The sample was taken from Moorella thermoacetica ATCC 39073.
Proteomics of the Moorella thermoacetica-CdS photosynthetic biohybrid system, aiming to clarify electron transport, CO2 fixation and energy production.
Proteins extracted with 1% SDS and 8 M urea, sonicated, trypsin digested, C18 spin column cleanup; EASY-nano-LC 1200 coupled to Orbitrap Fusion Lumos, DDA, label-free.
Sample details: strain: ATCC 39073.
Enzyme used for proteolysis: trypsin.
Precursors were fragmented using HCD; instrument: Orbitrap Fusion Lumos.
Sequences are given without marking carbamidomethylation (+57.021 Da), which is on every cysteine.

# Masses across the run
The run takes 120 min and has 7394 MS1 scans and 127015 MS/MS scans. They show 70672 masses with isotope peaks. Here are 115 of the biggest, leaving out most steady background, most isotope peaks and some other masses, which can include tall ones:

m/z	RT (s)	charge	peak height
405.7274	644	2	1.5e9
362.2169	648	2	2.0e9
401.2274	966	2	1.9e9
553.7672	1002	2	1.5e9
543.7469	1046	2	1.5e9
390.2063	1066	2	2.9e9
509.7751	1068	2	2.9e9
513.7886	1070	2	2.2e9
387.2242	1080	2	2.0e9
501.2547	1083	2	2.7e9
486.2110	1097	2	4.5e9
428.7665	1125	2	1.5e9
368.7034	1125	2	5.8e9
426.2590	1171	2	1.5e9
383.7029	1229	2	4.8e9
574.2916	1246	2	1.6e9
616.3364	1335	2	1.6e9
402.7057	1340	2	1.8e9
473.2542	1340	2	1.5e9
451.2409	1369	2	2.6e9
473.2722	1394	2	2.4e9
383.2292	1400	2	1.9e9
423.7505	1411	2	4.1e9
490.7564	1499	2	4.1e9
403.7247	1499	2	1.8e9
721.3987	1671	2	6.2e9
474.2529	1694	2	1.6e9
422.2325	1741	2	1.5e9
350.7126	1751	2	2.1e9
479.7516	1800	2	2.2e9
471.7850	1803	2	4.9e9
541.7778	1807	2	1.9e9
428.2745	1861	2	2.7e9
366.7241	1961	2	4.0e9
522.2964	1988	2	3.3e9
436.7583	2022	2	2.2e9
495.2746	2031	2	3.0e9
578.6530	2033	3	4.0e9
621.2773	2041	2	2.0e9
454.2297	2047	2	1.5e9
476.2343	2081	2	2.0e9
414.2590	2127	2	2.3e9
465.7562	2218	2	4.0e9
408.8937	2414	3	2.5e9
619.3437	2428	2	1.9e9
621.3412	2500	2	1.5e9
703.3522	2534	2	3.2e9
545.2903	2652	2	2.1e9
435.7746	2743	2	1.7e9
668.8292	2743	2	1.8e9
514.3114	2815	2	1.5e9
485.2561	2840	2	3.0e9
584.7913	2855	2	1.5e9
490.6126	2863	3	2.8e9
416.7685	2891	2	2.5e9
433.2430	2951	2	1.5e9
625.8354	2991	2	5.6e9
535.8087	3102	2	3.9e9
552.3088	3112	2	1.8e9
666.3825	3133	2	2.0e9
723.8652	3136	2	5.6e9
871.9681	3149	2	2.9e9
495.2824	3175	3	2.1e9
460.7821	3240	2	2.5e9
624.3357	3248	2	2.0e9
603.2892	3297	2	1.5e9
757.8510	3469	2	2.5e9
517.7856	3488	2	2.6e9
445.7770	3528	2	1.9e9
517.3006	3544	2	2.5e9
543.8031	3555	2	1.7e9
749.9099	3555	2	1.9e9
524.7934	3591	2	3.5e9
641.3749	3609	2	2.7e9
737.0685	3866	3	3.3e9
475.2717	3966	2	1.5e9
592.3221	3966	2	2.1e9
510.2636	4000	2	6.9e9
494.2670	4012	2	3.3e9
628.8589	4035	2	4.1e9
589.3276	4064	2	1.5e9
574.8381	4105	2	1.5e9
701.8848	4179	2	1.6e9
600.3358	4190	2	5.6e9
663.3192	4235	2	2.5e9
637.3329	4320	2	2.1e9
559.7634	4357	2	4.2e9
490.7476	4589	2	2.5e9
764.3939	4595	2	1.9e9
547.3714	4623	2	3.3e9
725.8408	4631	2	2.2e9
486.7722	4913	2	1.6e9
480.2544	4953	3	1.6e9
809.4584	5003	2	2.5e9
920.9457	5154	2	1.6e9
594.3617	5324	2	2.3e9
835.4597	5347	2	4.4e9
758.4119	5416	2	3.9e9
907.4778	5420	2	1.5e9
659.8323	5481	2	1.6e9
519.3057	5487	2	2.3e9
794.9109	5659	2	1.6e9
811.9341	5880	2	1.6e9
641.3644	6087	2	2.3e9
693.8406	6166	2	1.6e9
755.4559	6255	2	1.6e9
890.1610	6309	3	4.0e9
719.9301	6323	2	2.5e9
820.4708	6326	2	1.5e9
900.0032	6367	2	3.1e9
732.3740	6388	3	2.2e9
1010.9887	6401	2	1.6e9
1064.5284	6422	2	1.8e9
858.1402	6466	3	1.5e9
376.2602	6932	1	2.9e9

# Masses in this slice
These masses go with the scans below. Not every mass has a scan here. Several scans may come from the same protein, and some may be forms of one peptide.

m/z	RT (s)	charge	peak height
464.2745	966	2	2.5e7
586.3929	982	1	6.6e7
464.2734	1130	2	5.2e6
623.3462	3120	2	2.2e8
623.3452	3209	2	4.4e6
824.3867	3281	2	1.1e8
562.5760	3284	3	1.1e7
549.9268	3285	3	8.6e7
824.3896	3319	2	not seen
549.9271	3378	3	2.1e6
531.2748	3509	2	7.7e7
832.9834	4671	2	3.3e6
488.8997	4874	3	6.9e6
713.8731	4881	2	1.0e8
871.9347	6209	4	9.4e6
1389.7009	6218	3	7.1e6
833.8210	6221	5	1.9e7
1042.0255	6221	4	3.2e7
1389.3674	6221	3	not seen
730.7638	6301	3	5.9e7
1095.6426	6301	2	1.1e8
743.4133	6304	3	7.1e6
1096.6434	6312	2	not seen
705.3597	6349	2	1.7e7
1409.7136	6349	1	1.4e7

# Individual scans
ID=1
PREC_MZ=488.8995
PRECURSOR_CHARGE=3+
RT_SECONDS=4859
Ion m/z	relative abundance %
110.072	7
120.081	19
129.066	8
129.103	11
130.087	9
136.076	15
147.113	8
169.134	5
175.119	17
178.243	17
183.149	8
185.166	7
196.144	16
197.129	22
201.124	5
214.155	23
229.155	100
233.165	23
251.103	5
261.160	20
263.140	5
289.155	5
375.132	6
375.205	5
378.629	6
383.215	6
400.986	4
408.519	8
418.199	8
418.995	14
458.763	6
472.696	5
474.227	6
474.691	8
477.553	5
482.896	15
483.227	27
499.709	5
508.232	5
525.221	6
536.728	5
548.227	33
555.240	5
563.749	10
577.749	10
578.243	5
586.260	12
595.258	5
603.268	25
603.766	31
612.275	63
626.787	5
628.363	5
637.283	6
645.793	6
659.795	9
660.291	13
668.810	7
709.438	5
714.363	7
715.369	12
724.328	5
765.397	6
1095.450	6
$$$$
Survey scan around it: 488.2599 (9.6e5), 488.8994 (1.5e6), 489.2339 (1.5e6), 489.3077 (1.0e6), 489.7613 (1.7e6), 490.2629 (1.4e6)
Ion assignments: 120.081 (immonium F), 129.103 (y1-H2O), 130.087 (y1-NH3), 136.076 (immonium Y), 147.113 (y1), 214.155 (a2), 261.160 (y4^2), 375.205 (internal-VQF), 408.519 (y9^3), 482.896 (precursor-H2O^3), 483.227 (precursor-NH3^3), 555.240 (y8-NH3^2), 563.749 (y8^2), 603.268 (y9-H2O^2), 603.766 (y9-NH3^2), 612.275 (y9^2), 668.810 (y10^2)
Peptide matches:
1. QIPFYEQVQFK with a calcium ion in place of two protons (+37.947 Da); the site is not settled (90%)

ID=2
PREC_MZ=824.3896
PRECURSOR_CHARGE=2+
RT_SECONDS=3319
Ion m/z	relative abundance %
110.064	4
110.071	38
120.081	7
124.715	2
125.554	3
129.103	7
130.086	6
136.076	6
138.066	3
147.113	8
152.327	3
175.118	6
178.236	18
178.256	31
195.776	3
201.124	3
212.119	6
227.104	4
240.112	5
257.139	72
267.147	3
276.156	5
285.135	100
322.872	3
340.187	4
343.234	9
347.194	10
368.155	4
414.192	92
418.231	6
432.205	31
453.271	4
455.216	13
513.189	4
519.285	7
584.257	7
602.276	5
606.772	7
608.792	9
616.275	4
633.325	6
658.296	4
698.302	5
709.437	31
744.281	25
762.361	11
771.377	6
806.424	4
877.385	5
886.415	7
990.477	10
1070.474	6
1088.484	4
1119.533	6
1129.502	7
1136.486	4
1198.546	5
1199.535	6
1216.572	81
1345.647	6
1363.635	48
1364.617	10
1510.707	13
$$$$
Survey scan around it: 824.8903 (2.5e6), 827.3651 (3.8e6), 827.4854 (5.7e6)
Ion assignments: 110.071 (immonium H), 120.081 (immonium F), 129.103 (y1-H2O), 130.086 (y1-NH3), 147.113 (y1), 227.104 (internal-PE), 257.139 (a2), 276.156 (y2), 285.135 (b2), 340.187 (internal-PEL), 347.194 (y3), 414.192 (b3-H2O), 418.231 (y4), 432.205 (b3), 455.216 (internal-PELD), 519.285 (y5), 584.257 (internal-PELDE), 606.772 (b10-H2O^2), 608.792 (y11^2), 633.325 (y6), 658.296 (b5), 698.302 (internal-PELDEN), 762.361 (y7), 771.377 (b6), 877.385 (y8), 886.415 (b7), 990.477 (y9), 1119.533 (y10), 1129.502 (b9), 1198.546 (y11-H2O), 1199.535 (y11-NH3), 1216.572 (y11), 1345.647 (y12-H2O), 1363.635 (y12), 1510.707 (y13)
Peptide matches:
1. HFFPELDENTAAEK (99%)

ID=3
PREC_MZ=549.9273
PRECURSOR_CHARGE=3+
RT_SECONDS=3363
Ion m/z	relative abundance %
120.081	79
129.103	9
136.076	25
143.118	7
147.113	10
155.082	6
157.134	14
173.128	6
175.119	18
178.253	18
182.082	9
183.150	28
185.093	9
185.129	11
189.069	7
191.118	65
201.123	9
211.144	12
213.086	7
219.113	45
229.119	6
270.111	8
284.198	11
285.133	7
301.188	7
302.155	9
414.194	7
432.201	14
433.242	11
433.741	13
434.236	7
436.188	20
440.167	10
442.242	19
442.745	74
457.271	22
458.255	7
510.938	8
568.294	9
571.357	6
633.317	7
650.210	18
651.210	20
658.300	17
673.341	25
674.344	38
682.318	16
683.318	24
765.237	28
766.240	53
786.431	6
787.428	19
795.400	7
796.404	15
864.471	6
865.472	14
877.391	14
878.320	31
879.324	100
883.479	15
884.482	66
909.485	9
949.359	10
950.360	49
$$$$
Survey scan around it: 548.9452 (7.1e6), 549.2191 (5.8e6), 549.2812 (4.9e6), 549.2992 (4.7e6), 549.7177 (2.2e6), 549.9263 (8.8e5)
Same neutral mass as scan 2, in a different charge state. Recurring here: that scan's b2, b3, b5, y1, y6 and y8.
Ion assignments: 120.081 (immonium F), 129.103 (y1-H2O), 147.113 (y1), 285.133 (b2), 414.194 (b3-H2O), 432.201 (b3), 633.317 (y6), 658.300 (b5), 682.318 (y12^2), 877.391 (y8)
Peptide matches:
1. HFFPELDENTAAEK (90%)

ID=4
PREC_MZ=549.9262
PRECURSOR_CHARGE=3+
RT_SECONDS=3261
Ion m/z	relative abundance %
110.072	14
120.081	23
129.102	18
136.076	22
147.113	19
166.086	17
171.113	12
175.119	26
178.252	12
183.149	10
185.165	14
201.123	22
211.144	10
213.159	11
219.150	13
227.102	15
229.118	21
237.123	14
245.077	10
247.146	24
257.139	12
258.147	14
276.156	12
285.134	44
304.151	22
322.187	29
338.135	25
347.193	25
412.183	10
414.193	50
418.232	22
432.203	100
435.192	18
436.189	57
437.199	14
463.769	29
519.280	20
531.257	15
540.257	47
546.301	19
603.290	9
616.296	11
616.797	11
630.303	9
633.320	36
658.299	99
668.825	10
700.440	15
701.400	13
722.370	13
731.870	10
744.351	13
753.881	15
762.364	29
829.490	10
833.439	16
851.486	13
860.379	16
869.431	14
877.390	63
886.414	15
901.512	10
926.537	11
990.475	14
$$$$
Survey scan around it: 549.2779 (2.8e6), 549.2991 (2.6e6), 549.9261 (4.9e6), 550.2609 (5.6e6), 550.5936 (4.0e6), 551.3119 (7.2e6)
The same precursor as scan 3, but 2 min earlier. Recurring here: that scan's b2, b3, b5, y1, y6 and y8.
Ion assignments: 110.072 (immonium H), 120.081 (immonium F), 129.102 (y1-H2O), 147.113 (y1), 201.123 (internal-LD-CO), 227.102 (internal-PE), 229.118 (internal-LD), 245.077 (internal-DE), 257.139 (a2), 258.147 (y2-H2O), 276.156 (y2), 285.134 (b2), 347.193 (y3), 414.193 (b3-H2O), 418.232 (y4), 432.203 (b3), 519.280 (y5), 616.296 (y6-NH3), 630.303 (a5), 633.320 (y6), 658.299 (b5), 744.351 (y7-H2O), 762.364 (y7), 877.390 (y8), 886.414 (b7), 990.475 (y9)
Peptide matches:
1. HFFPELDENTAAEK (99%)

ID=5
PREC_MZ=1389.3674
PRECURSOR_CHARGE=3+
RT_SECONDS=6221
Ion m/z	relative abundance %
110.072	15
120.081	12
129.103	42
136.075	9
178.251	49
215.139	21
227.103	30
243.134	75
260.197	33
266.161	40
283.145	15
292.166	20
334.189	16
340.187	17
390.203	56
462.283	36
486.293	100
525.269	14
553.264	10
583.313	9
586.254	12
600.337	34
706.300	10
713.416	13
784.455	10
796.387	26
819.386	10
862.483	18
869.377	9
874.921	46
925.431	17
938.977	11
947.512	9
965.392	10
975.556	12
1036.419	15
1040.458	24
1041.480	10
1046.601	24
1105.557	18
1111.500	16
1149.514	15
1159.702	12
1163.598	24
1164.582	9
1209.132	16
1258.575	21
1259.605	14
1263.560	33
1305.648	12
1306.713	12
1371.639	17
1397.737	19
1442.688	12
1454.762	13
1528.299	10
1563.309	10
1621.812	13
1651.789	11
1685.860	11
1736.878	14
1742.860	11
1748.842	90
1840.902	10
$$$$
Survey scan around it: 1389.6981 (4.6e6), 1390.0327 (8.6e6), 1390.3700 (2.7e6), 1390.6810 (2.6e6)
Ion assignments: 110.072 (immonium H), 120.081 (immonium F), 129.103 (y1-H2O), 136.075 (immonium Y), 215.139 (a2), 227.103 (internal-PE), 243.134 (b2), 260.197 (y2), 266.161 (internal-HK), 292.166 (internal-YK), 334.189 (internal-PVH), 340.187 (internal-PEI), 390.203 (b3), 462.283 (internal-PVHK), 486.293 (y4), 525.269 (a4), 553.264 (b4), 583.313 (y5-NH3), 586.254 (internal-PPFED), 600.337 (y5), 713.416 (y6), 784.455 (y7), 796.387 (b6), 874.921 (y15^2), 925.431 (b7), 938.977 (y16^2), 947.512 (y8), 1040.458 (b8), 1105.557 (y19^2), 1111.500 (b9), 1163.598 (y10), 1209.132 (b21^2), 1258.575 (b10), 1305.648 (y23^2), 1371.639 (b11), 1397.737 (y25^2), 1442.688 (b12), 1563.309 (y28^2), 1651.789 (y14), 1742.860 (y31^2), 1748.842 (y15)
Peptide matches:
1. IEFYKDEDAFIALGETLPVHKPPFEDSEYALNPEIK isolated at M+1 (99%)

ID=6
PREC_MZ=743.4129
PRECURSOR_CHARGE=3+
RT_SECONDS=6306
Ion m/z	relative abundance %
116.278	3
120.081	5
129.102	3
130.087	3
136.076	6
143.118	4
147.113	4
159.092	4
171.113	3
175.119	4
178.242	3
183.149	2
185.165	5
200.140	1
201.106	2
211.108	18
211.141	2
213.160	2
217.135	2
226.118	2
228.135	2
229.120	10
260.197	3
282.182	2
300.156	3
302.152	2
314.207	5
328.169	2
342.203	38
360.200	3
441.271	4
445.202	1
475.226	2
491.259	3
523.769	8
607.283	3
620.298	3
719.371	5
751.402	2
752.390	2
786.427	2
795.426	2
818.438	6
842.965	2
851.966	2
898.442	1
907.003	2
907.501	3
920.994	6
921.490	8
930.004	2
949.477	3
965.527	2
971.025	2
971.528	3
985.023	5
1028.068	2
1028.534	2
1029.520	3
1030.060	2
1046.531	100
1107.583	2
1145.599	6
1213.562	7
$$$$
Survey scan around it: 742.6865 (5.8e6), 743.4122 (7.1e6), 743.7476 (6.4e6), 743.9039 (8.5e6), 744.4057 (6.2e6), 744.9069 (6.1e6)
Ion assignments: 129.102 (y1-H2O), 130.087 (y1-NH3), 143.118 (a2), 147.113 (y1), 171.113 (b2), 260.197 (y2), 300.156 (b3), 851.966 (y17^2)
Peptide matches:
1. AVELLLATGGPPVAGITLEQLK with a calcium ion in place of two protons (+37.947 Da); the site is not settled (40%)

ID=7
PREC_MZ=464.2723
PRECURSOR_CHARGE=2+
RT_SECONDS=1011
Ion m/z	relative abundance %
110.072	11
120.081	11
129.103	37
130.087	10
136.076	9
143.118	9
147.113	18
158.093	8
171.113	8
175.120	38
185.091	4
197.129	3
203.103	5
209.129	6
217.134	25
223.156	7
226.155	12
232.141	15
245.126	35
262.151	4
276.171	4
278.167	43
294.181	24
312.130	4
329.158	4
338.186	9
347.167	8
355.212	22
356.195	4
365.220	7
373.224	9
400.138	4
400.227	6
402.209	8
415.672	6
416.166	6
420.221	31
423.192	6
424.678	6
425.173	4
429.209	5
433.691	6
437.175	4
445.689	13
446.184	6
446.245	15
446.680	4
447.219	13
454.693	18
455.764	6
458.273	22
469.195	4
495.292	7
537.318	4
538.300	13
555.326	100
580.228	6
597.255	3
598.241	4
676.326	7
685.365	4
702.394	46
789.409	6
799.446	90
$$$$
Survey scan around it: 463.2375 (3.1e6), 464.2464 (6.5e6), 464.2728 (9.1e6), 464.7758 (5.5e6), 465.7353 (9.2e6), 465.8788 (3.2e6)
Ion assignments: 120.081 (immonium F), 158.093 (y1-NH3), 175.120 (y1), 197.129 (internal-PV), 209.129 (b2-NH3), 226.155 (b2), 245.126 (y2-NH3), 262.151 (y2), 278.167 (y5^2), 294.181 (internal-PPV), 355.212 (b3-H2O), 356.195 (b3-NH3), 373.224 (b3), 400.227 (y7^2), 455.764 (precursor-NH3^2), 458.273 (y4), 537.318 (y5-H2O), 538.300 (y5-NH3), 555.326 (y5), 685.365 (y6-NH3), 702.394 (y6), 799.446 (y7)
Peptide matches:
1. KPFPPVSR (99%)

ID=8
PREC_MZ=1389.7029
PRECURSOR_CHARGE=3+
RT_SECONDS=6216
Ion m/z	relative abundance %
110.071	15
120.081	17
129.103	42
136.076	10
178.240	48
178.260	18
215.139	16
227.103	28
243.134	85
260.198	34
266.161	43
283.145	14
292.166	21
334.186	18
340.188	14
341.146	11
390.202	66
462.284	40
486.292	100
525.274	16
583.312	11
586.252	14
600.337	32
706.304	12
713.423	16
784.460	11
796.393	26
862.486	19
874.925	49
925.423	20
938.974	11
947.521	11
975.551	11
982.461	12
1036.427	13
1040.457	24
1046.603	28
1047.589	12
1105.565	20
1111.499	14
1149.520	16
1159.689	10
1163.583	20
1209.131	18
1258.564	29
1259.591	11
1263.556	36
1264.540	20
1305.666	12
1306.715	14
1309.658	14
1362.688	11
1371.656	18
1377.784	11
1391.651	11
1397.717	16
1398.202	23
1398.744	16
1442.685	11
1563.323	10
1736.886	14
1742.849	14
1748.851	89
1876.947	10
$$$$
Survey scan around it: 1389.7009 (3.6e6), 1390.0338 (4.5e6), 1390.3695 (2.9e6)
Ion assignments: 110.071 (immonium H), 120.081 (immonium F), 129.103 (y1-H2O), 136.076 (immonium Y), 215.139 (a2), 227.103 (internal-PE), 243.134 (b2), 260.198 (y2), 266.161 (internal-HK), 292.166 (internal-YK), 334.186 (internal-PVH), 340.188 (internal-PEI), 341.146 (internal-NPE), 390.202 (b3), 462.284 (internal-PVHK), 486.292 (y4), 583.312 (y5-NH3), 586.252 (internal-PPFED), 600.337 (y5), 713.423 (y6), 784.460 (y7), 796.393 (b6), 874.925 (y15^2), 925.423 (b7), 938.974 (y16^2), 947.521 (y8), 1040.457 (b8), 1105.565 (y19^2), 1111.499 (b9), 1163.583 (y10), 1209.131 (b21^2), 1258.564 (b10), 1305.666 (y23^2), 1371.656 (b11), 1397.717 (y25^2), 1442.685 (b12), 1563.323 (y28^2), 1742.849 (y31^2), 1748.851 (y15), 1876.947 (y16)
Peptide matches:
1. IEFYKDEDAFIALGETLPVHKPPFEDSEYALNPEIK isolated at M+2 (99%)

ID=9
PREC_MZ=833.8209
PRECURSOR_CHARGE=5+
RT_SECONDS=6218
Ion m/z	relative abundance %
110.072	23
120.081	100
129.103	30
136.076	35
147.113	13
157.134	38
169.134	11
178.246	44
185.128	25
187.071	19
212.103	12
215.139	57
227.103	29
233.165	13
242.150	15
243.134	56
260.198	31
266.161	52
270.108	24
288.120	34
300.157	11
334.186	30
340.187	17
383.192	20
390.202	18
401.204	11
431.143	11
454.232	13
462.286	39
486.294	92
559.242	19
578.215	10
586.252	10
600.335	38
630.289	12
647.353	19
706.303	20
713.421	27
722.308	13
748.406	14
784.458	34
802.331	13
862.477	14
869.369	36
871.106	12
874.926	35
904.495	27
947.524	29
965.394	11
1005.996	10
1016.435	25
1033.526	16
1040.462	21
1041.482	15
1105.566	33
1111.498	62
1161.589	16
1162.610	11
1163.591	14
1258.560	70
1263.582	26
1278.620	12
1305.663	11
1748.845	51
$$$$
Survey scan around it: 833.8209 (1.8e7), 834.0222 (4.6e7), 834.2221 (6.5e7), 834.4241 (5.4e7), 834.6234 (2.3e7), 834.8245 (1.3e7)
Ion assignments: 110.072 (immonium H), 120.081 (immonium F), 129.103 (y1-H2O), 136.076 (immonium Y), 147.113 (y1), 157.134 (internal-IA-CO), 185.128 (internal-IA), 187.071 (internal-DA), 212.103 (internal-NP), 215.139 (a2), 227.103 (internal-PE), 242.150 (internal-ALG), 243.134 (b2), 260.198 (y2), 266.161 (internal-HK), 270.108 (internal-GET-H2O), 288.120 (internal-GET), 300.157 (internal-LGE), 334.186 (internal-PVH), 340.187 (internal-PEI), 390.202 (b3), 401.204 (internal-LGET), 431.143 (internal-DEDA), 454.232 (internal-LNPE), 462.286 (internal-PVHK), 486.294 (y4), 586.252 (internal-PPFED), 600.335 (y5), 713.421 (y6), 784.458 (y7), 874.926 (y15^2), 947.524 (y8), 1040.462 (b8), 1105.566 (y19^2), 1111.498 (b9), 1163.591 (y10), 1258.560 (b10), 1278.620 (y11), 1305.663 (y23^2), 1748.845 (y15)
Peptide matches:
1. IEFYKDEDAFIALGETLPVHKPPFEDSEYALNPEIK (99%)

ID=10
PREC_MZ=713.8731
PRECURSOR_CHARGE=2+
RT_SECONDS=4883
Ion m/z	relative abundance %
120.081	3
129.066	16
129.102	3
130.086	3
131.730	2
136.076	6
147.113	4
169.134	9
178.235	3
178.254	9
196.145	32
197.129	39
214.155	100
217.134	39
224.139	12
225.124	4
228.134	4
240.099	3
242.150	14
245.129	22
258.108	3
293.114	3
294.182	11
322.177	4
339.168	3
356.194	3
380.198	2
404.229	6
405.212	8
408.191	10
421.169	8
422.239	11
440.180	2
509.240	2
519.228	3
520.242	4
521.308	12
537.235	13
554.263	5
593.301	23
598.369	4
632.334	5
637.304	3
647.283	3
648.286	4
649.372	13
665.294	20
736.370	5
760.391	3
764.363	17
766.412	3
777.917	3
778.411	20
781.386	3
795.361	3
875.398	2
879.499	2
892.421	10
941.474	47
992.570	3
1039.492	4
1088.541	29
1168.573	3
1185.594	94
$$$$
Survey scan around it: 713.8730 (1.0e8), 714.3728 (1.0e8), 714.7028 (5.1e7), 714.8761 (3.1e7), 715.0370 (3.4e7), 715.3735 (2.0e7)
Ion assignments: 120.081 (immonium F), 129.102 (y1-H2O), 130.086 (y1-NH3), 136.076 (immonium Y), 147.113 (y1), 214.155 (a2), 217.134 (internal-PF-CO), 224.139 (b2-H2O), 225.124 (b2-NH3), 228.134 (internal-QV), 240.099 (internal-EQ-H2O), 242.150 (b2), 245.129 (internal-PF), 258.108 (internal-EQ), 293.114 (internal-YE), 294.182 (y2), 322.177 (b3-NH3), 356.194 (internal-QVQ), 404.229 (y3-H2O), 405.212 (y3-NH3), 408.191 (internal-PFY), 421.169 (internal-YEQ), 422.239 (y3), 440.180 (internal-FYE), 520.242 (internal-YEQV), 521.308 (y4), 537.235 (internal-PFYE), 593.301 (y9^2), 649.372 (y5), 665.294 (internal-PFYEQ), 764.363 (internal-PFYEQV), 778.411 (y6), 941.474 (y7), 1088.541 (y8), 1168.573 (y9-NH3), 1185.594 (y9)
Peptide matches:
1. QIPFYEQVQFK (99%)

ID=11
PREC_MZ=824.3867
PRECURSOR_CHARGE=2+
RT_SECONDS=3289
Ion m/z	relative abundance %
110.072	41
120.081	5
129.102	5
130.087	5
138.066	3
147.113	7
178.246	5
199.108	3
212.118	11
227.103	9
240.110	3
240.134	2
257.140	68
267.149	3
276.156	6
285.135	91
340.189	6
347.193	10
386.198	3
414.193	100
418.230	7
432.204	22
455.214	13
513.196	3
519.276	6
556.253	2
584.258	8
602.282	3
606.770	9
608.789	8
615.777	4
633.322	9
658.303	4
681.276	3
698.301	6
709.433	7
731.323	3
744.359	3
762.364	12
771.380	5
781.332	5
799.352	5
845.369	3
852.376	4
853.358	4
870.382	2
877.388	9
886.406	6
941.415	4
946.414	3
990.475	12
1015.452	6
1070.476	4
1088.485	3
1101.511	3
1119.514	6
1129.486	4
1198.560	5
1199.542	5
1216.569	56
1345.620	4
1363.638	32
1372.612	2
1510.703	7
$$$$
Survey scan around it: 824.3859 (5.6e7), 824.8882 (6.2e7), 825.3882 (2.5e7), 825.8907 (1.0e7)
Same neutral mass as scan 3, at another charge. Recurring here: scan 3's b2, b3, b5, y1, y6 and y8.
Ion assignments: 110.072 (immonium H), 120.081 (immonium F), 129.102 (y1-H2O), 130.087 (y1-NH3), 147.113 (y1), 199.108 (internal-PE-CO), 227.103 (internal-PE), 257.140 (a2), 276.156 (y2), 285.135 (b2), 340.189 (internal-PEL), 347.193 (y3), 414.193 (b3-H2O), 418.230 (y4), 432.204 (b3), 455.214 (internal-PELD), 519.276 (y5), 584.258 (internal-PELDE), 606.770 (b10-H2O^2), 608.789 (y11^2), 615.777 (b10^2), 633.322 (y6), 658.303 (b5), 698.301 (internal-PELDEN), 744.359 (y7-H2O), 762.364 (y7), 771.380 (b6), 877.388 (y8), 886.406 (b7), 990.475 (y9), 1015.452 (b8), 1101.511 (y10-H2O), 1119.514 (y10), 1129.486 (b9), 1198.560 (y11-H2O), 1199.542 (y11-NH3), 1216.569 (y11), 1345.620 (y12-H2O), 1363.638 (y12), 1372.612 (b12), 1510.703 (y13)
Peptide matches:
1. HFFPELDENTAAEK (99%)

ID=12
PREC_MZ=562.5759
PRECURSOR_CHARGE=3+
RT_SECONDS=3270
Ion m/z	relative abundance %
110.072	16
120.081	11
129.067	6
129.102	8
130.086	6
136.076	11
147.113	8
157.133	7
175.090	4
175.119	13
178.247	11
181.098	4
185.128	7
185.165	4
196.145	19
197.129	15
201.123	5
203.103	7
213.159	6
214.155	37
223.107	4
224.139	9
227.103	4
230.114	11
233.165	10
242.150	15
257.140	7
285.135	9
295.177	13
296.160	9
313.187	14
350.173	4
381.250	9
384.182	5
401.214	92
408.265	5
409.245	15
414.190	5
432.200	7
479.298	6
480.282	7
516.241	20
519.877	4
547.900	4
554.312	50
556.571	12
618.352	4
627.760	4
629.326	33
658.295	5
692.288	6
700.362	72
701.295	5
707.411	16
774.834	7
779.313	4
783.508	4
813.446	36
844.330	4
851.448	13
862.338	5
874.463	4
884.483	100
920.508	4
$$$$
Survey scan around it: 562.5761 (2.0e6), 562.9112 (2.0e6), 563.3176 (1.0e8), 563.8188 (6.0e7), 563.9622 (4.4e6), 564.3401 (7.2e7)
Ion assignments: 110.072 (immonium H), 120.081 (immonium F), 129.102 (y1-H2O), 130.086 (y1-NH3), 147.113 (y1), 257.140 (a2), 285.135 (b2), 414.190 (b3-H2O), 432.200 (b3), 556.571 (precursor-H2O^3), 627.760 (y11^2), 658.295 (b5), 692.288 (y12-H2O^2), 701.295 (y12^2), 774.834 (y13^2)
Peptide matches:
1. HFFPELDENTAAEK with a calcium ion in place of two protons (+37.947 Da); the site is not settled (35%)

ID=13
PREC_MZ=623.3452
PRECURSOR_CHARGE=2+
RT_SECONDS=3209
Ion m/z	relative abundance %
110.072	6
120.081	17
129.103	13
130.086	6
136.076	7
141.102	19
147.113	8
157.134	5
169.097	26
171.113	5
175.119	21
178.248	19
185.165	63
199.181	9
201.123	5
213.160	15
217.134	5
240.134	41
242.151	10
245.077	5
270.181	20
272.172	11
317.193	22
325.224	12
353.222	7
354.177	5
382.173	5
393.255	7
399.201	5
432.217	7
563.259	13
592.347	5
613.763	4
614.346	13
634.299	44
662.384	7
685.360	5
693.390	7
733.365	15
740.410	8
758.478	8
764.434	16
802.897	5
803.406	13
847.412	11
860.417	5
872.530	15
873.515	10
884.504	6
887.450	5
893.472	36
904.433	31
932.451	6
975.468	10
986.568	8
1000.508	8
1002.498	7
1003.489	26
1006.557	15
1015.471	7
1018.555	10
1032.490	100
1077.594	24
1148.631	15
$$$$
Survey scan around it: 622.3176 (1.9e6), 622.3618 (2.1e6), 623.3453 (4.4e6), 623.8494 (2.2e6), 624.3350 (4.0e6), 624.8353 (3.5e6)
Ion assignments: 120.081 (immonium F), 129.103 (y1-H2O), 130.086 (y1-NH3), 141.102 (a2), 147.113 (y1), 169.097 (b2), 240.134 (b3), 325.224 (a4), 353.222 (b4), 592.347 (y5), 614.346 (precursor-H2O^2), 693.390 (y6), 764.434 (y7), 893.472 (y8), 1000.508 (b10), 1006.557 (y9), 1077.594 (y10), 1148.631 (y11)
Peptide matches:
1. PAAIEATAQFVK (99%)

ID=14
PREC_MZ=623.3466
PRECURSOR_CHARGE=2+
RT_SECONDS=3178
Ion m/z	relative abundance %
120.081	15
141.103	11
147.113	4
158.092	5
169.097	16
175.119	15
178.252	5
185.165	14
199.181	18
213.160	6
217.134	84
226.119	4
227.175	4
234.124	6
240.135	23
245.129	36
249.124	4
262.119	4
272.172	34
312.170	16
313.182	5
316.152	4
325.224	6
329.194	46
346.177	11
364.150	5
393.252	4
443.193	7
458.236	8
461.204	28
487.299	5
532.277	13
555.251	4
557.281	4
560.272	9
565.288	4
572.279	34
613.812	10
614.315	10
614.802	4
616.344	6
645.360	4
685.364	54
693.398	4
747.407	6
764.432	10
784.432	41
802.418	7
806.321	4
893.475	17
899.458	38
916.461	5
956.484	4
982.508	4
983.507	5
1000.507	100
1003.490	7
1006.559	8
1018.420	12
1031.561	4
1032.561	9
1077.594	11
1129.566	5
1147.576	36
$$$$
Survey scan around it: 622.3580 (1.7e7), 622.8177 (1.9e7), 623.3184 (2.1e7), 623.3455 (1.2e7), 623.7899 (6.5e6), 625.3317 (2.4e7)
The same precursor as scan 13. Recurring here: that scan's b3, b10, y1, y6, y7, y8, y9 and y10.
Ion assignments: 120.081 (immonium F), 141.103 (a2), 147.113 (y1), 169.097 (b2), 240.135 (b3), 393.252 (y3), 693.398 (y6), 747.407 (y7-NH3), 764.432 (y7), 893.475 (y8), 982.508 (b10-H2O), 983.507 (b10-H2O isotope), 1000.507 (b10), 1006.559 (y9), 1077.594 (y10)
Peptide matches:
1. PAAIEATAQFVK (99%)

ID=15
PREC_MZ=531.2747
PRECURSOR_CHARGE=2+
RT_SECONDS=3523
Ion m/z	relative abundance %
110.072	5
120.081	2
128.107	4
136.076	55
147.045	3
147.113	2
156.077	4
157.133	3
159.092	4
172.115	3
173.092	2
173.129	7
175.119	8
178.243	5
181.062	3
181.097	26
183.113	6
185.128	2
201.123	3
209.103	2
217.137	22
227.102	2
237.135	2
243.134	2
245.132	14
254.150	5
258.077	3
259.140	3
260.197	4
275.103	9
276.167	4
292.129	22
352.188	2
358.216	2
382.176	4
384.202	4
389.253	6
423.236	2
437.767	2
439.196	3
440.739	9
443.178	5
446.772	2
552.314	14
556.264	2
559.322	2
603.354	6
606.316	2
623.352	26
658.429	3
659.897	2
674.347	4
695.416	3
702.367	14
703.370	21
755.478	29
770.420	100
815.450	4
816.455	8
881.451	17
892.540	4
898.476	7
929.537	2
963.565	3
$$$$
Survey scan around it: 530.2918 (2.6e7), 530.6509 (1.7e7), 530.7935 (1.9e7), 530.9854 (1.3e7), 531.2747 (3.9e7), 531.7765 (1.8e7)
Ion assignments: 120.081 (immonium F), 136.076 (immonium Y), 175.119 (y1), 259.140 (y2-NH3), 275.103 (b2-NH3), 276.167 (y2), 292.129 (b2), 382.176 (internal-FAY), 389.253 (y3), 439.196 (b3), 440.739 (y7-H2O^2), 552.314 (y4), 623.352 (y5), 770.420 (y6), 881.451 (y7-NH3), 898.476 (y7)
Peptide matches:
1. YQFAYITR (99%)

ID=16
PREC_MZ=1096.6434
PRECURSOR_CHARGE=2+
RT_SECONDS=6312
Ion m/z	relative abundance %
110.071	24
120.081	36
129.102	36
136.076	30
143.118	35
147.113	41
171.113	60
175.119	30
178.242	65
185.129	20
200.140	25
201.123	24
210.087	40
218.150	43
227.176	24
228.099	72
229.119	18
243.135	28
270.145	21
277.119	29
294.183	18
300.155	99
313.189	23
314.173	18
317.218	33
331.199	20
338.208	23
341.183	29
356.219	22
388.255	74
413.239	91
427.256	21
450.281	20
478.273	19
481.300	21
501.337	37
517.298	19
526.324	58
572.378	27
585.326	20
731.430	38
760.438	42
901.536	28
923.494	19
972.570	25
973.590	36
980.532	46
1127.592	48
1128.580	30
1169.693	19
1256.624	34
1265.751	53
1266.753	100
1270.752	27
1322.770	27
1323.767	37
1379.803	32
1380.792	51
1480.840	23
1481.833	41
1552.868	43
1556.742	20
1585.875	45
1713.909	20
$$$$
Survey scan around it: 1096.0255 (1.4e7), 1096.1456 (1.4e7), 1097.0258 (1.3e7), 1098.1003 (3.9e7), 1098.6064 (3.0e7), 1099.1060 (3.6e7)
Ion assignments: 129.102 (y1-H2O), 143.118 (a2), 147.113 (y1), 171.113 (b2), 294.183 (internal-PPV), 300.155 (b3), 338.208 (internal-ELL-H2O), 356.219 (internal-ELL), 388.255 (y3), 413.239 (b4), 517.298 (y4), 526.324 (b5), 731.430 (y6), 901.536 (y8), 972.570 (y9), 1265.751 (y12), 1266.753 (y12 isotope), 1322.770 (y13), 1323.767 (y13 isotope), 1480.840 (y15), 1481.833 (y15 isotope)
Peptide matches:
1. AVELLLATGGPPVAGITLEQLK isolated at M+2 (99%)

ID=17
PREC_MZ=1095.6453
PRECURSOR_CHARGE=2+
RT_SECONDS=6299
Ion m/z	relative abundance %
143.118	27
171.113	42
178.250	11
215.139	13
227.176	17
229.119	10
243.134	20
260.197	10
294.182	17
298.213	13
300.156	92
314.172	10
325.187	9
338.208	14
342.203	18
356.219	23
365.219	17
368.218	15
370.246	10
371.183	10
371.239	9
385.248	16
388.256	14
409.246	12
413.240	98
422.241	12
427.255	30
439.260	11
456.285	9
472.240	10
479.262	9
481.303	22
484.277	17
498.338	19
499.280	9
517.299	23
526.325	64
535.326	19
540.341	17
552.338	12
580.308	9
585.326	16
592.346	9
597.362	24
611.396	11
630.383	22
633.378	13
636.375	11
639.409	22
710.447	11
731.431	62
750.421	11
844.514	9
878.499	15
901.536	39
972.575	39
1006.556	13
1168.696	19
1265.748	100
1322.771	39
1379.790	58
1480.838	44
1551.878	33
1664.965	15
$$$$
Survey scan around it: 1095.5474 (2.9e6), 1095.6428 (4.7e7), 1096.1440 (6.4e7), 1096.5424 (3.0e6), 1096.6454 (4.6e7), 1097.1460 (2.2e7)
Ion assignments: 143.118 (a2), 171.113 (b2), 215.139 (internal-IT), 227.176 (internal-LL), 229.119 (internal-VE), 243.134 (internal-EL), 260.197 (y2), 294.182 (internal-PPV), 298.213 (internal-LLA), 300.156 (b3), 325.187 (internal-PVAG), 338.208 (internal-ELL-H2O), 342.203 (internal-VEL), 356.219 (internal-ELL), 365.219 (internal-PPVA), 370.246 (y3-H2O), 385.248 (a4), 388.256 (y3), 413.240 (b4), 422.241 (internal-PPVAG), 472.240 (internal-TLEQ), 484.277 (internal-LEQL), 517.299 (y4), 526.325 (b5), 535.326 (internal-PPVAGI), 630.383 (y5), 633.378 (y12^2), 639.409 (b6), 710.447 (b7), 731.431 (y6), 844.514 (y7), 901.536 (y8), 972.575 (y9), 1168.696 (y11), 1265.748 (y12), 1322.771 (y13), 1379.790 (y14), 1480.838 (y15), 1551.878 (y16), 1664.965 (y17)
Peptide matches:
1. AVELLLATGGPPVAGITLEQLK (99%)

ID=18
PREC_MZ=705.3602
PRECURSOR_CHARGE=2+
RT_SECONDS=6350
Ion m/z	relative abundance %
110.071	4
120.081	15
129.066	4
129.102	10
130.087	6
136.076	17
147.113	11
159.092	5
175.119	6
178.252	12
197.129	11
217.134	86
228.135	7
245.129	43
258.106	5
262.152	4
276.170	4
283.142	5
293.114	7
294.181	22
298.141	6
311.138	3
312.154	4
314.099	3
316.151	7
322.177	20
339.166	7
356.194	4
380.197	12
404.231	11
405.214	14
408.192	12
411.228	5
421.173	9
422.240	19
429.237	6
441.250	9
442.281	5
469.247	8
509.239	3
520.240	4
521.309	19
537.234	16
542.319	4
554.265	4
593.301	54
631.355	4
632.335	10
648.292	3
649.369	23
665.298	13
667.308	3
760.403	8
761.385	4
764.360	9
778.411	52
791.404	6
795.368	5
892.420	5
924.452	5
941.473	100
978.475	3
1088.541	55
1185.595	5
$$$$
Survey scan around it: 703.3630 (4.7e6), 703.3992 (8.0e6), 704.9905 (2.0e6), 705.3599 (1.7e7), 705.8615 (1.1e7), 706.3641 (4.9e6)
Relative to scan 10, this peptide measures about 17.03 Da lighter. The peaks in common include that scan's y3, y4, y5, y6, y7, y8, y9 and y9^2.
Ion assignments: 120.081 (immonium F), 129.102 (y1-H2O), 130.087 (y1-NH3), 136.076 (immonium Y), 147.113 (y1), 197.129 (a2), 217.134 (internal-PF-CO), 228.135 (internal-QV), 245.129 (internal-PF), 276.170 (y2-H2O), 283.142 (internal-FY-CO), 293.114 (internal-YE), 294.181 (y2), 311.138 (internal-FY), 322.177 (b3), 356.194 (internal-QVQ), 404.231 (y3-H2O), 405.214 (y3-NH3), 408.192 (internal-PFY), 421.173 (internal-YEQ), 422.240 (y3), 441.250 (a4), 469.247 (b4), 520.240 (internal-YEQV), 521.309 (y4), 537.234 (internal-PFYE), 593.301 (y9^2), 632.335 (y5-NH3), 649.369 (y5), 665.298 (internal-PFYEQ), 760.403 (y6-H2O), 761.385 (y6-NH3), 764.360 (internal-PFYEQV), 778.411 (y6), 924.452 (y7-NH3), 941.473 (y7), 1088.541 (y8), 1185.595 (y9)
Peptide matches:
1. [-17.0265]-QIPFYEQVQFK (99%)

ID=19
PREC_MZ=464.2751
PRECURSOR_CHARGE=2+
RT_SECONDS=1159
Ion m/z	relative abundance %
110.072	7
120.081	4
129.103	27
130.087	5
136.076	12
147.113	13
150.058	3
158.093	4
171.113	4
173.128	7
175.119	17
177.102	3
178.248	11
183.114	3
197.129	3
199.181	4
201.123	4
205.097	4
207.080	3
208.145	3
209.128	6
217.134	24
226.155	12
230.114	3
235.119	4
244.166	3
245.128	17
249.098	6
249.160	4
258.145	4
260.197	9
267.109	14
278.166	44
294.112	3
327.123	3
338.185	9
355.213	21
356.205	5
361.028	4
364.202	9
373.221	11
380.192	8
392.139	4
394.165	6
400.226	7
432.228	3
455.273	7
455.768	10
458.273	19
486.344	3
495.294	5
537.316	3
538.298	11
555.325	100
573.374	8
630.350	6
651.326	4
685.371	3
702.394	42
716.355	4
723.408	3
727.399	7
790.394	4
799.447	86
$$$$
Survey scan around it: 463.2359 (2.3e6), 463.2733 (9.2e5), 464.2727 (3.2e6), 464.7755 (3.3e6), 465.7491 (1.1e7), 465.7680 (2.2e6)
The same precursor as scan 7, but 2 min later. Shared peaks include scan 7's b3, y1, y4, y5, y5^2, y6, y7 and y7^2.
Ion assignments: 120.081 (immonium F), 158.093 (y1-NH3), 175.119 (y1), 197.129 (internal-PV), 208.145 (b2-H2O), 209.128 (b2-NH3), 226.155 (b2), 245.128 (y2-NH3), 278.166 (y5^2), 355.213 (b3-H2O), 373.221 (b3), 400.226 (y7^2), 455.273 (precursor-H2O^2), 458.273 (y4), 537.316 (y5-H2O), 538.298 (y5-NH3), 555.325 (y5), 685.371 (y6-NH3), 702.394 (y6), 799.447 (y7)
Peptide matches:
1. KPFPPVSR (99%)

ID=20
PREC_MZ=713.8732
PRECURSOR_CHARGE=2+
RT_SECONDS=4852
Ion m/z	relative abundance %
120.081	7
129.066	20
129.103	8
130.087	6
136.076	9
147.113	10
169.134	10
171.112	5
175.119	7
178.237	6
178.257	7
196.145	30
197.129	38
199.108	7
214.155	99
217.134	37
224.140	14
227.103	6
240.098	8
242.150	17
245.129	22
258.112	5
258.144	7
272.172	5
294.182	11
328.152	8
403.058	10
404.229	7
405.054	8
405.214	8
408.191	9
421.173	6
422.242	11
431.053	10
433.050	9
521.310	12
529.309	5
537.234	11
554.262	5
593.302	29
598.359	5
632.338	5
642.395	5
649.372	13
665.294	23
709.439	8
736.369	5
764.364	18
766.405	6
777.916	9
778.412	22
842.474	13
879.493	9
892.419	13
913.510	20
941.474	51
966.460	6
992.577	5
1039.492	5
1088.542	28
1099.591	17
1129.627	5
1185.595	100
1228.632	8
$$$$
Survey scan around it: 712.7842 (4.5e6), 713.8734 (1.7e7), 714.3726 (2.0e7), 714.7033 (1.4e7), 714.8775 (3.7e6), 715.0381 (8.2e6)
The same precursor as scan 10. Recurring here: that scan's y3, y4, y5, y6, y7, y8, y9 and y9^2.
Ion assignments: 120.081 (immonium F), 129.103 (y1-H2O), 130.087 (y1-NH3), 136.076 (immonium Y), 147.113 (y1), 214.155 (a2), 217.134 (internal-PF-CO), 224.140 (b2-H2O), 242.150 (b2), 245.129 (internal-PF), 294.182 (y2), 404.229 (y3-H2O), 405.214 (y3-NH3), 408.191 (internal-PFY), 421.173 (internal-YEQ), 422.242 (y3), 521.310 (y4), 537.234 (internal-PFYE), 593.302 (y9^2), 632.338 (y5-NH3), 649.372 (y5), 665.294 (internal-PFYEQ), 764.364 (internal-PFYEQV), 778.412 (y6), 941.474 (y7), 1088.542 (y8), 1185.595 (y9)
Peptide matches:
1. QIPFYEQVQFK (99%)
Another precursor seems to contribute: TPEWAEAITGVPR [z=2] - 175.119 (y1), 199.108 (b2), 272.172 (y2), 328.152 (b3), 529.309 (y5), 642.395 (y6), 842.474 (y8), 913.510 (y9), 1099.591 (y10), 1228.632 (y11)

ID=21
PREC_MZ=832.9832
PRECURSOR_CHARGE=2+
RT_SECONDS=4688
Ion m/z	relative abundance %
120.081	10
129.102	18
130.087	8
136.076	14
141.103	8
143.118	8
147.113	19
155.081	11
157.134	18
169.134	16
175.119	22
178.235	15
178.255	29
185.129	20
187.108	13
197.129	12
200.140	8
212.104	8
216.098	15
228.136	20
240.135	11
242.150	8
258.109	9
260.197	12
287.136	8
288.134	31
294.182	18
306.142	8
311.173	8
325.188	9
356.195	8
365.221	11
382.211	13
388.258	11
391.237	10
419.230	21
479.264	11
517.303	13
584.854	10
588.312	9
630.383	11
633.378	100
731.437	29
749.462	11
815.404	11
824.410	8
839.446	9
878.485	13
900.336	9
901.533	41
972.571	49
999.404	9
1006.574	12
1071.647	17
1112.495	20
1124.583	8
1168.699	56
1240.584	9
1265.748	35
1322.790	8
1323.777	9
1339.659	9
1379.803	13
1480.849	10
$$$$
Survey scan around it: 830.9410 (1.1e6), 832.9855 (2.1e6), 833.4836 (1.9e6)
Relative to scan 17, this peptide measures about 525.32 Da lighter. Recurring here: that scan's y8, y9, y11, y12, y12^2, y13, y14 and y15. Shifted by that mass: that scan's b7 to 185.129 (b2 here).
Ion assignments: 129.102 (y1-H2O), 130.087 (y1-NH3), 147.113 (y1), 155.081 (internal-GP), 157.134 (a2), 169.134 (internal-PV-CO), 185.129 (b2), 197.129 (internal-PV), 212.104 (internal-GGP), 216.098 (internal-TGG), 228.136 (internal-VAG), 242.150 (internal-QL), 258.109 (internal-EQ), 260.197 (y2), 287.136 (internal-ATGG), 294.182 (internal-PPV), 325.188 (b4-H2O), 365.221 (internal-PPVA), 382.211 (b5-H2O), 388.258 (y3), 479.264 (b6-H2O), 517.303 (y4), 584.854 (y11^2), 630.383 (y5), 633.378 (y12^2), 731.437 (y6), 901.533 (y8), 972.571 (y9), 1071.647 (y10), 1168.699 (y11), 1265.748 (y12), 1322.790 (y13), 1379.803 (y14), 1480.849 (y15)
Peptide matches:
1. LATGGPPVAGITLEQLK (99%)

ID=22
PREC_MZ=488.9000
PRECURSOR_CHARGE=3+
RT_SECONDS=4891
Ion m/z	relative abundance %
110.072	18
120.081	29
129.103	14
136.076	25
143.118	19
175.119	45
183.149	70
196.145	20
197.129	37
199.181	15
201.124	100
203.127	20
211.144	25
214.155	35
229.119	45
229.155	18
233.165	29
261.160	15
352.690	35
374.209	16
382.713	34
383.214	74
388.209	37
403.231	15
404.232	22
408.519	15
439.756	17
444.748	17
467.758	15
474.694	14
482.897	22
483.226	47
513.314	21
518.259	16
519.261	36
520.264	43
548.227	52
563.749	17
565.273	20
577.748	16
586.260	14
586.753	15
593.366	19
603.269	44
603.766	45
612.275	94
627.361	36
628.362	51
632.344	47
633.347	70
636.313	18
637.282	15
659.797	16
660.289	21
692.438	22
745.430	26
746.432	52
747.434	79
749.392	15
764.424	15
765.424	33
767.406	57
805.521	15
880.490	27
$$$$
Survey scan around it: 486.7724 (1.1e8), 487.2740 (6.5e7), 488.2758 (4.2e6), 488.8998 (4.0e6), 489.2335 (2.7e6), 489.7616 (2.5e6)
Same neutral mass and time as scan 1, whose y4^2, y8^2, y9^2 and y9^3 recur. So it is probably the same peptide, although on its own this scan gives no match.
Ion assignments: nothing assigned
Peptide matches: not identified

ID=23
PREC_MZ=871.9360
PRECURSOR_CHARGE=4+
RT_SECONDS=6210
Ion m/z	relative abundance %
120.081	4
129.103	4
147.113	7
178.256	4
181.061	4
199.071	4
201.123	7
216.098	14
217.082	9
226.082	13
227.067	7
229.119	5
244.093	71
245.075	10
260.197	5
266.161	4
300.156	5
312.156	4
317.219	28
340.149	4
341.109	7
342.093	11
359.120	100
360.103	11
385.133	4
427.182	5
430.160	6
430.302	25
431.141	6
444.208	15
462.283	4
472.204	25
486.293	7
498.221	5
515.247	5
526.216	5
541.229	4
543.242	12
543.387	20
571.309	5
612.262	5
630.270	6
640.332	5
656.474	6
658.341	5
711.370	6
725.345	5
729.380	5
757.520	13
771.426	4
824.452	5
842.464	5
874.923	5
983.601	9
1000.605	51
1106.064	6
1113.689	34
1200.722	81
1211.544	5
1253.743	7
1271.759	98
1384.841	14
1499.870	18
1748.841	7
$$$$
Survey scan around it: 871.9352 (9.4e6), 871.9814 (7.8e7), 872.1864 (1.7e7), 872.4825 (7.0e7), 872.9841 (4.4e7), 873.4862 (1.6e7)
Compared with scan 9, the neutral mass is about 680.35 Da lighter. Shared peaks include scan 9's y1, y2, y4, y15 and y15^2. Shifted by that mass: that scan's b8 to 360.103 (b3 here), b9 to 431.141 (b4 here).
Ion assignments: 120.081 (immonium F), 129.103 (y1-H2O), 147.113 (y1), 217.082 (a2), 227.067 (b2-H2O), 245.075 (b2), 260.197 (y2), 342.093 (b3-H2O), 360.103 (b3), 431.141 (b4), 486.293 (y4), 874.923 (y15^2), 1748.841 (y15)
Peptide matches:
1. DEDAFIALGETLPVHKPPFEDSEYALNPEIK (60%)
Another precursor seems to contribute: NEDIASLQDTIIIGLK [z=2] - 244.093 (b2), 317.219 (y3), 359.120 (b3), 430.302 (y4), 472.204 (b4), 543.242 (b5), 543.387 (y5), 630.270 (b6), 656.474 (y6), 757.520 (y7), 1000.605 (y9), 1113.689 (y10), 1200.722 (y11), 1271.759 (y12), 1384.841 (y13), 1499.870 (y14)

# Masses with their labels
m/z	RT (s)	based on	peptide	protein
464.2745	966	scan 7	KPFPPVSR	Respiratory nitrate reductase alpha subunit apoprotein (Q2RH81)
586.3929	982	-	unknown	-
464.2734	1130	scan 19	KPFPPVSR	Respiratory nitrate reductase alpha subunit apoprotein (Q2RH81)
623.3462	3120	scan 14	PAAIEATAQFVK	Respiratory nitrate reductase alpha subunit apoprotein (Q2RH81)
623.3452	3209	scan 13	PAAIEATAQFVK	Respiratory nitrate reductase alpha subunit apoprotein (Q2RH81)
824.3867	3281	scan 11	HFFPELDENTAAEK	Respiratory nitrate reductase alpha subunit apoprotein (Q2RH81)
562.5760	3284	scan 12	HFFPELDENTAAEK with a calcium ion in place of two protons (+37.947 Da); the site is not settled (only a guess)	Respiratory nitrate reductase alpha subunit apoprotein (Q2RH81), if the peptide is right
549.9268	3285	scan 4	HFFPELDENTAAEK	Respiratory nitrate reductase alpha subunit apoprotein (Q2RH81)
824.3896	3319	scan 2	HFFPELDENTAAEK	Respiratory nitrate reductase alpha subunit apoprotein (Q2RH81)
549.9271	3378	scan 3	HFFPELDENTAAEK	Respiratory nitrate reductase alpha subunit apoprotein (Q2RH81)
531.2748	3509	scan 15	YQFAYITR	Respiratory nitrate reductase alpha subunit apoprotein (Q2RH81)
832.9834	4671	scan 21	LATGGPPVAGITLEQLK	Respiratory nitrate reductase alpha subunit apoprotein (Q2RH81)
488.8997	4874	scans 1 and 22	QIPFYEQVQFK, carrying a calcium ion in place of two protons (+37.947 Da) at an undetermined site	Respiratory nitrate reductase alpha subunit apoprotein (Q2RH81)
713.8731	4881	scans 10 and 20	QIPFYEQVQFK	Respiratory nitrate reductase alpha subunit apoprotein (Q2RH81)
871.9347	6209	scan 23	DEDAFIALGETLPVHKPPFEDSEYALNPEIK (uncertain)	Respiratory nitrate reductase alpha subunit apoprotein (Q2RH81), if the peptide is right
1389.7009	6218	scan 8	IEFYKDEDAFIALGETLPVHKPPFEDSEYALNPEIK isolated at M+2	Respiratory nitrate reductase alpha subunit apoprotein (Q2RH81)
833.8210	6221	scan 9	IEFYKDEDAFIALGETLPVHKPPFEDSEYALNPEIK	Respiratory nitrate reductase alpha subunit apoprotein (Q2RH81)
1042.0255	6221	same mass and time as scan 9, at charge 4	IEFYKDEDAFIALGETLPVHKPPFEDSEYALNPEIK	Respiratory nitrate reductase alpha subunit apoprotein (Q2RH81)
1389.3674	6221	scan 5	IEFYKDEDAFIALGETLPVHKPPFEDSEYALNPEIK isolated at M+1	Respiratory nitrate reductase alpha subunit apoprotein (Q2RH81)
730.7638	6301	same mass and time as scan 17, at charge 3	AVELLLATGGPPVAGITLEQLK	Respiratory nitrate reductase alpha subunit apoprotein (Q2RH81)
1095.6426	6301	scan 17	AVELLLATGGPPVAGITLEQLK	Respiratory nitrate reductase alpha subunit apoprotein (Q2RH81)
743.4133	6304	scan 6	AVELLLATGGPPVAGITLEQLK + a calcium ion in place of two protons (+37.947 Da) (site open) (only a guess)	Respiratory nitrate reductase alpha subunit apoprotein (Q2RH81), if the peptide is right
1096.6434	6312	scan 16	AVELLLATGGPPVAGITLEQLK isolated at M+2	Respiratory nitrate reductase alpha subunit apoprotein (Q2RH81)
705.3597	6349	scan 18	[-17.0265]-QIPFYEQVQFK	Respiratory nitrate reductase alpha subunit apoprotein (Q2RH81)
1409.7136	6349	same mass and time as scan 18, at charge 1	[-17.0265]-QIPFYEQVQFK	Respiratory nitrate reductase alpha subunit apoprotein (Q2RH81)

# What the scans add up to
- Scans 1, 2, 3, 4, 5, 7, 8, 9, 10, 11, 13, 14, 15, 16, 17, 18, 19, 20 and 21: 8 peptides of Respiratory nitrate reductase alpha subunit apoprotein (Moth_1908, Q2RH81). These scans cover residues 623-658, 673-703, 707-742 and 745-752 of its 876 residues. Scans 6, 12 and 23 may belong here too.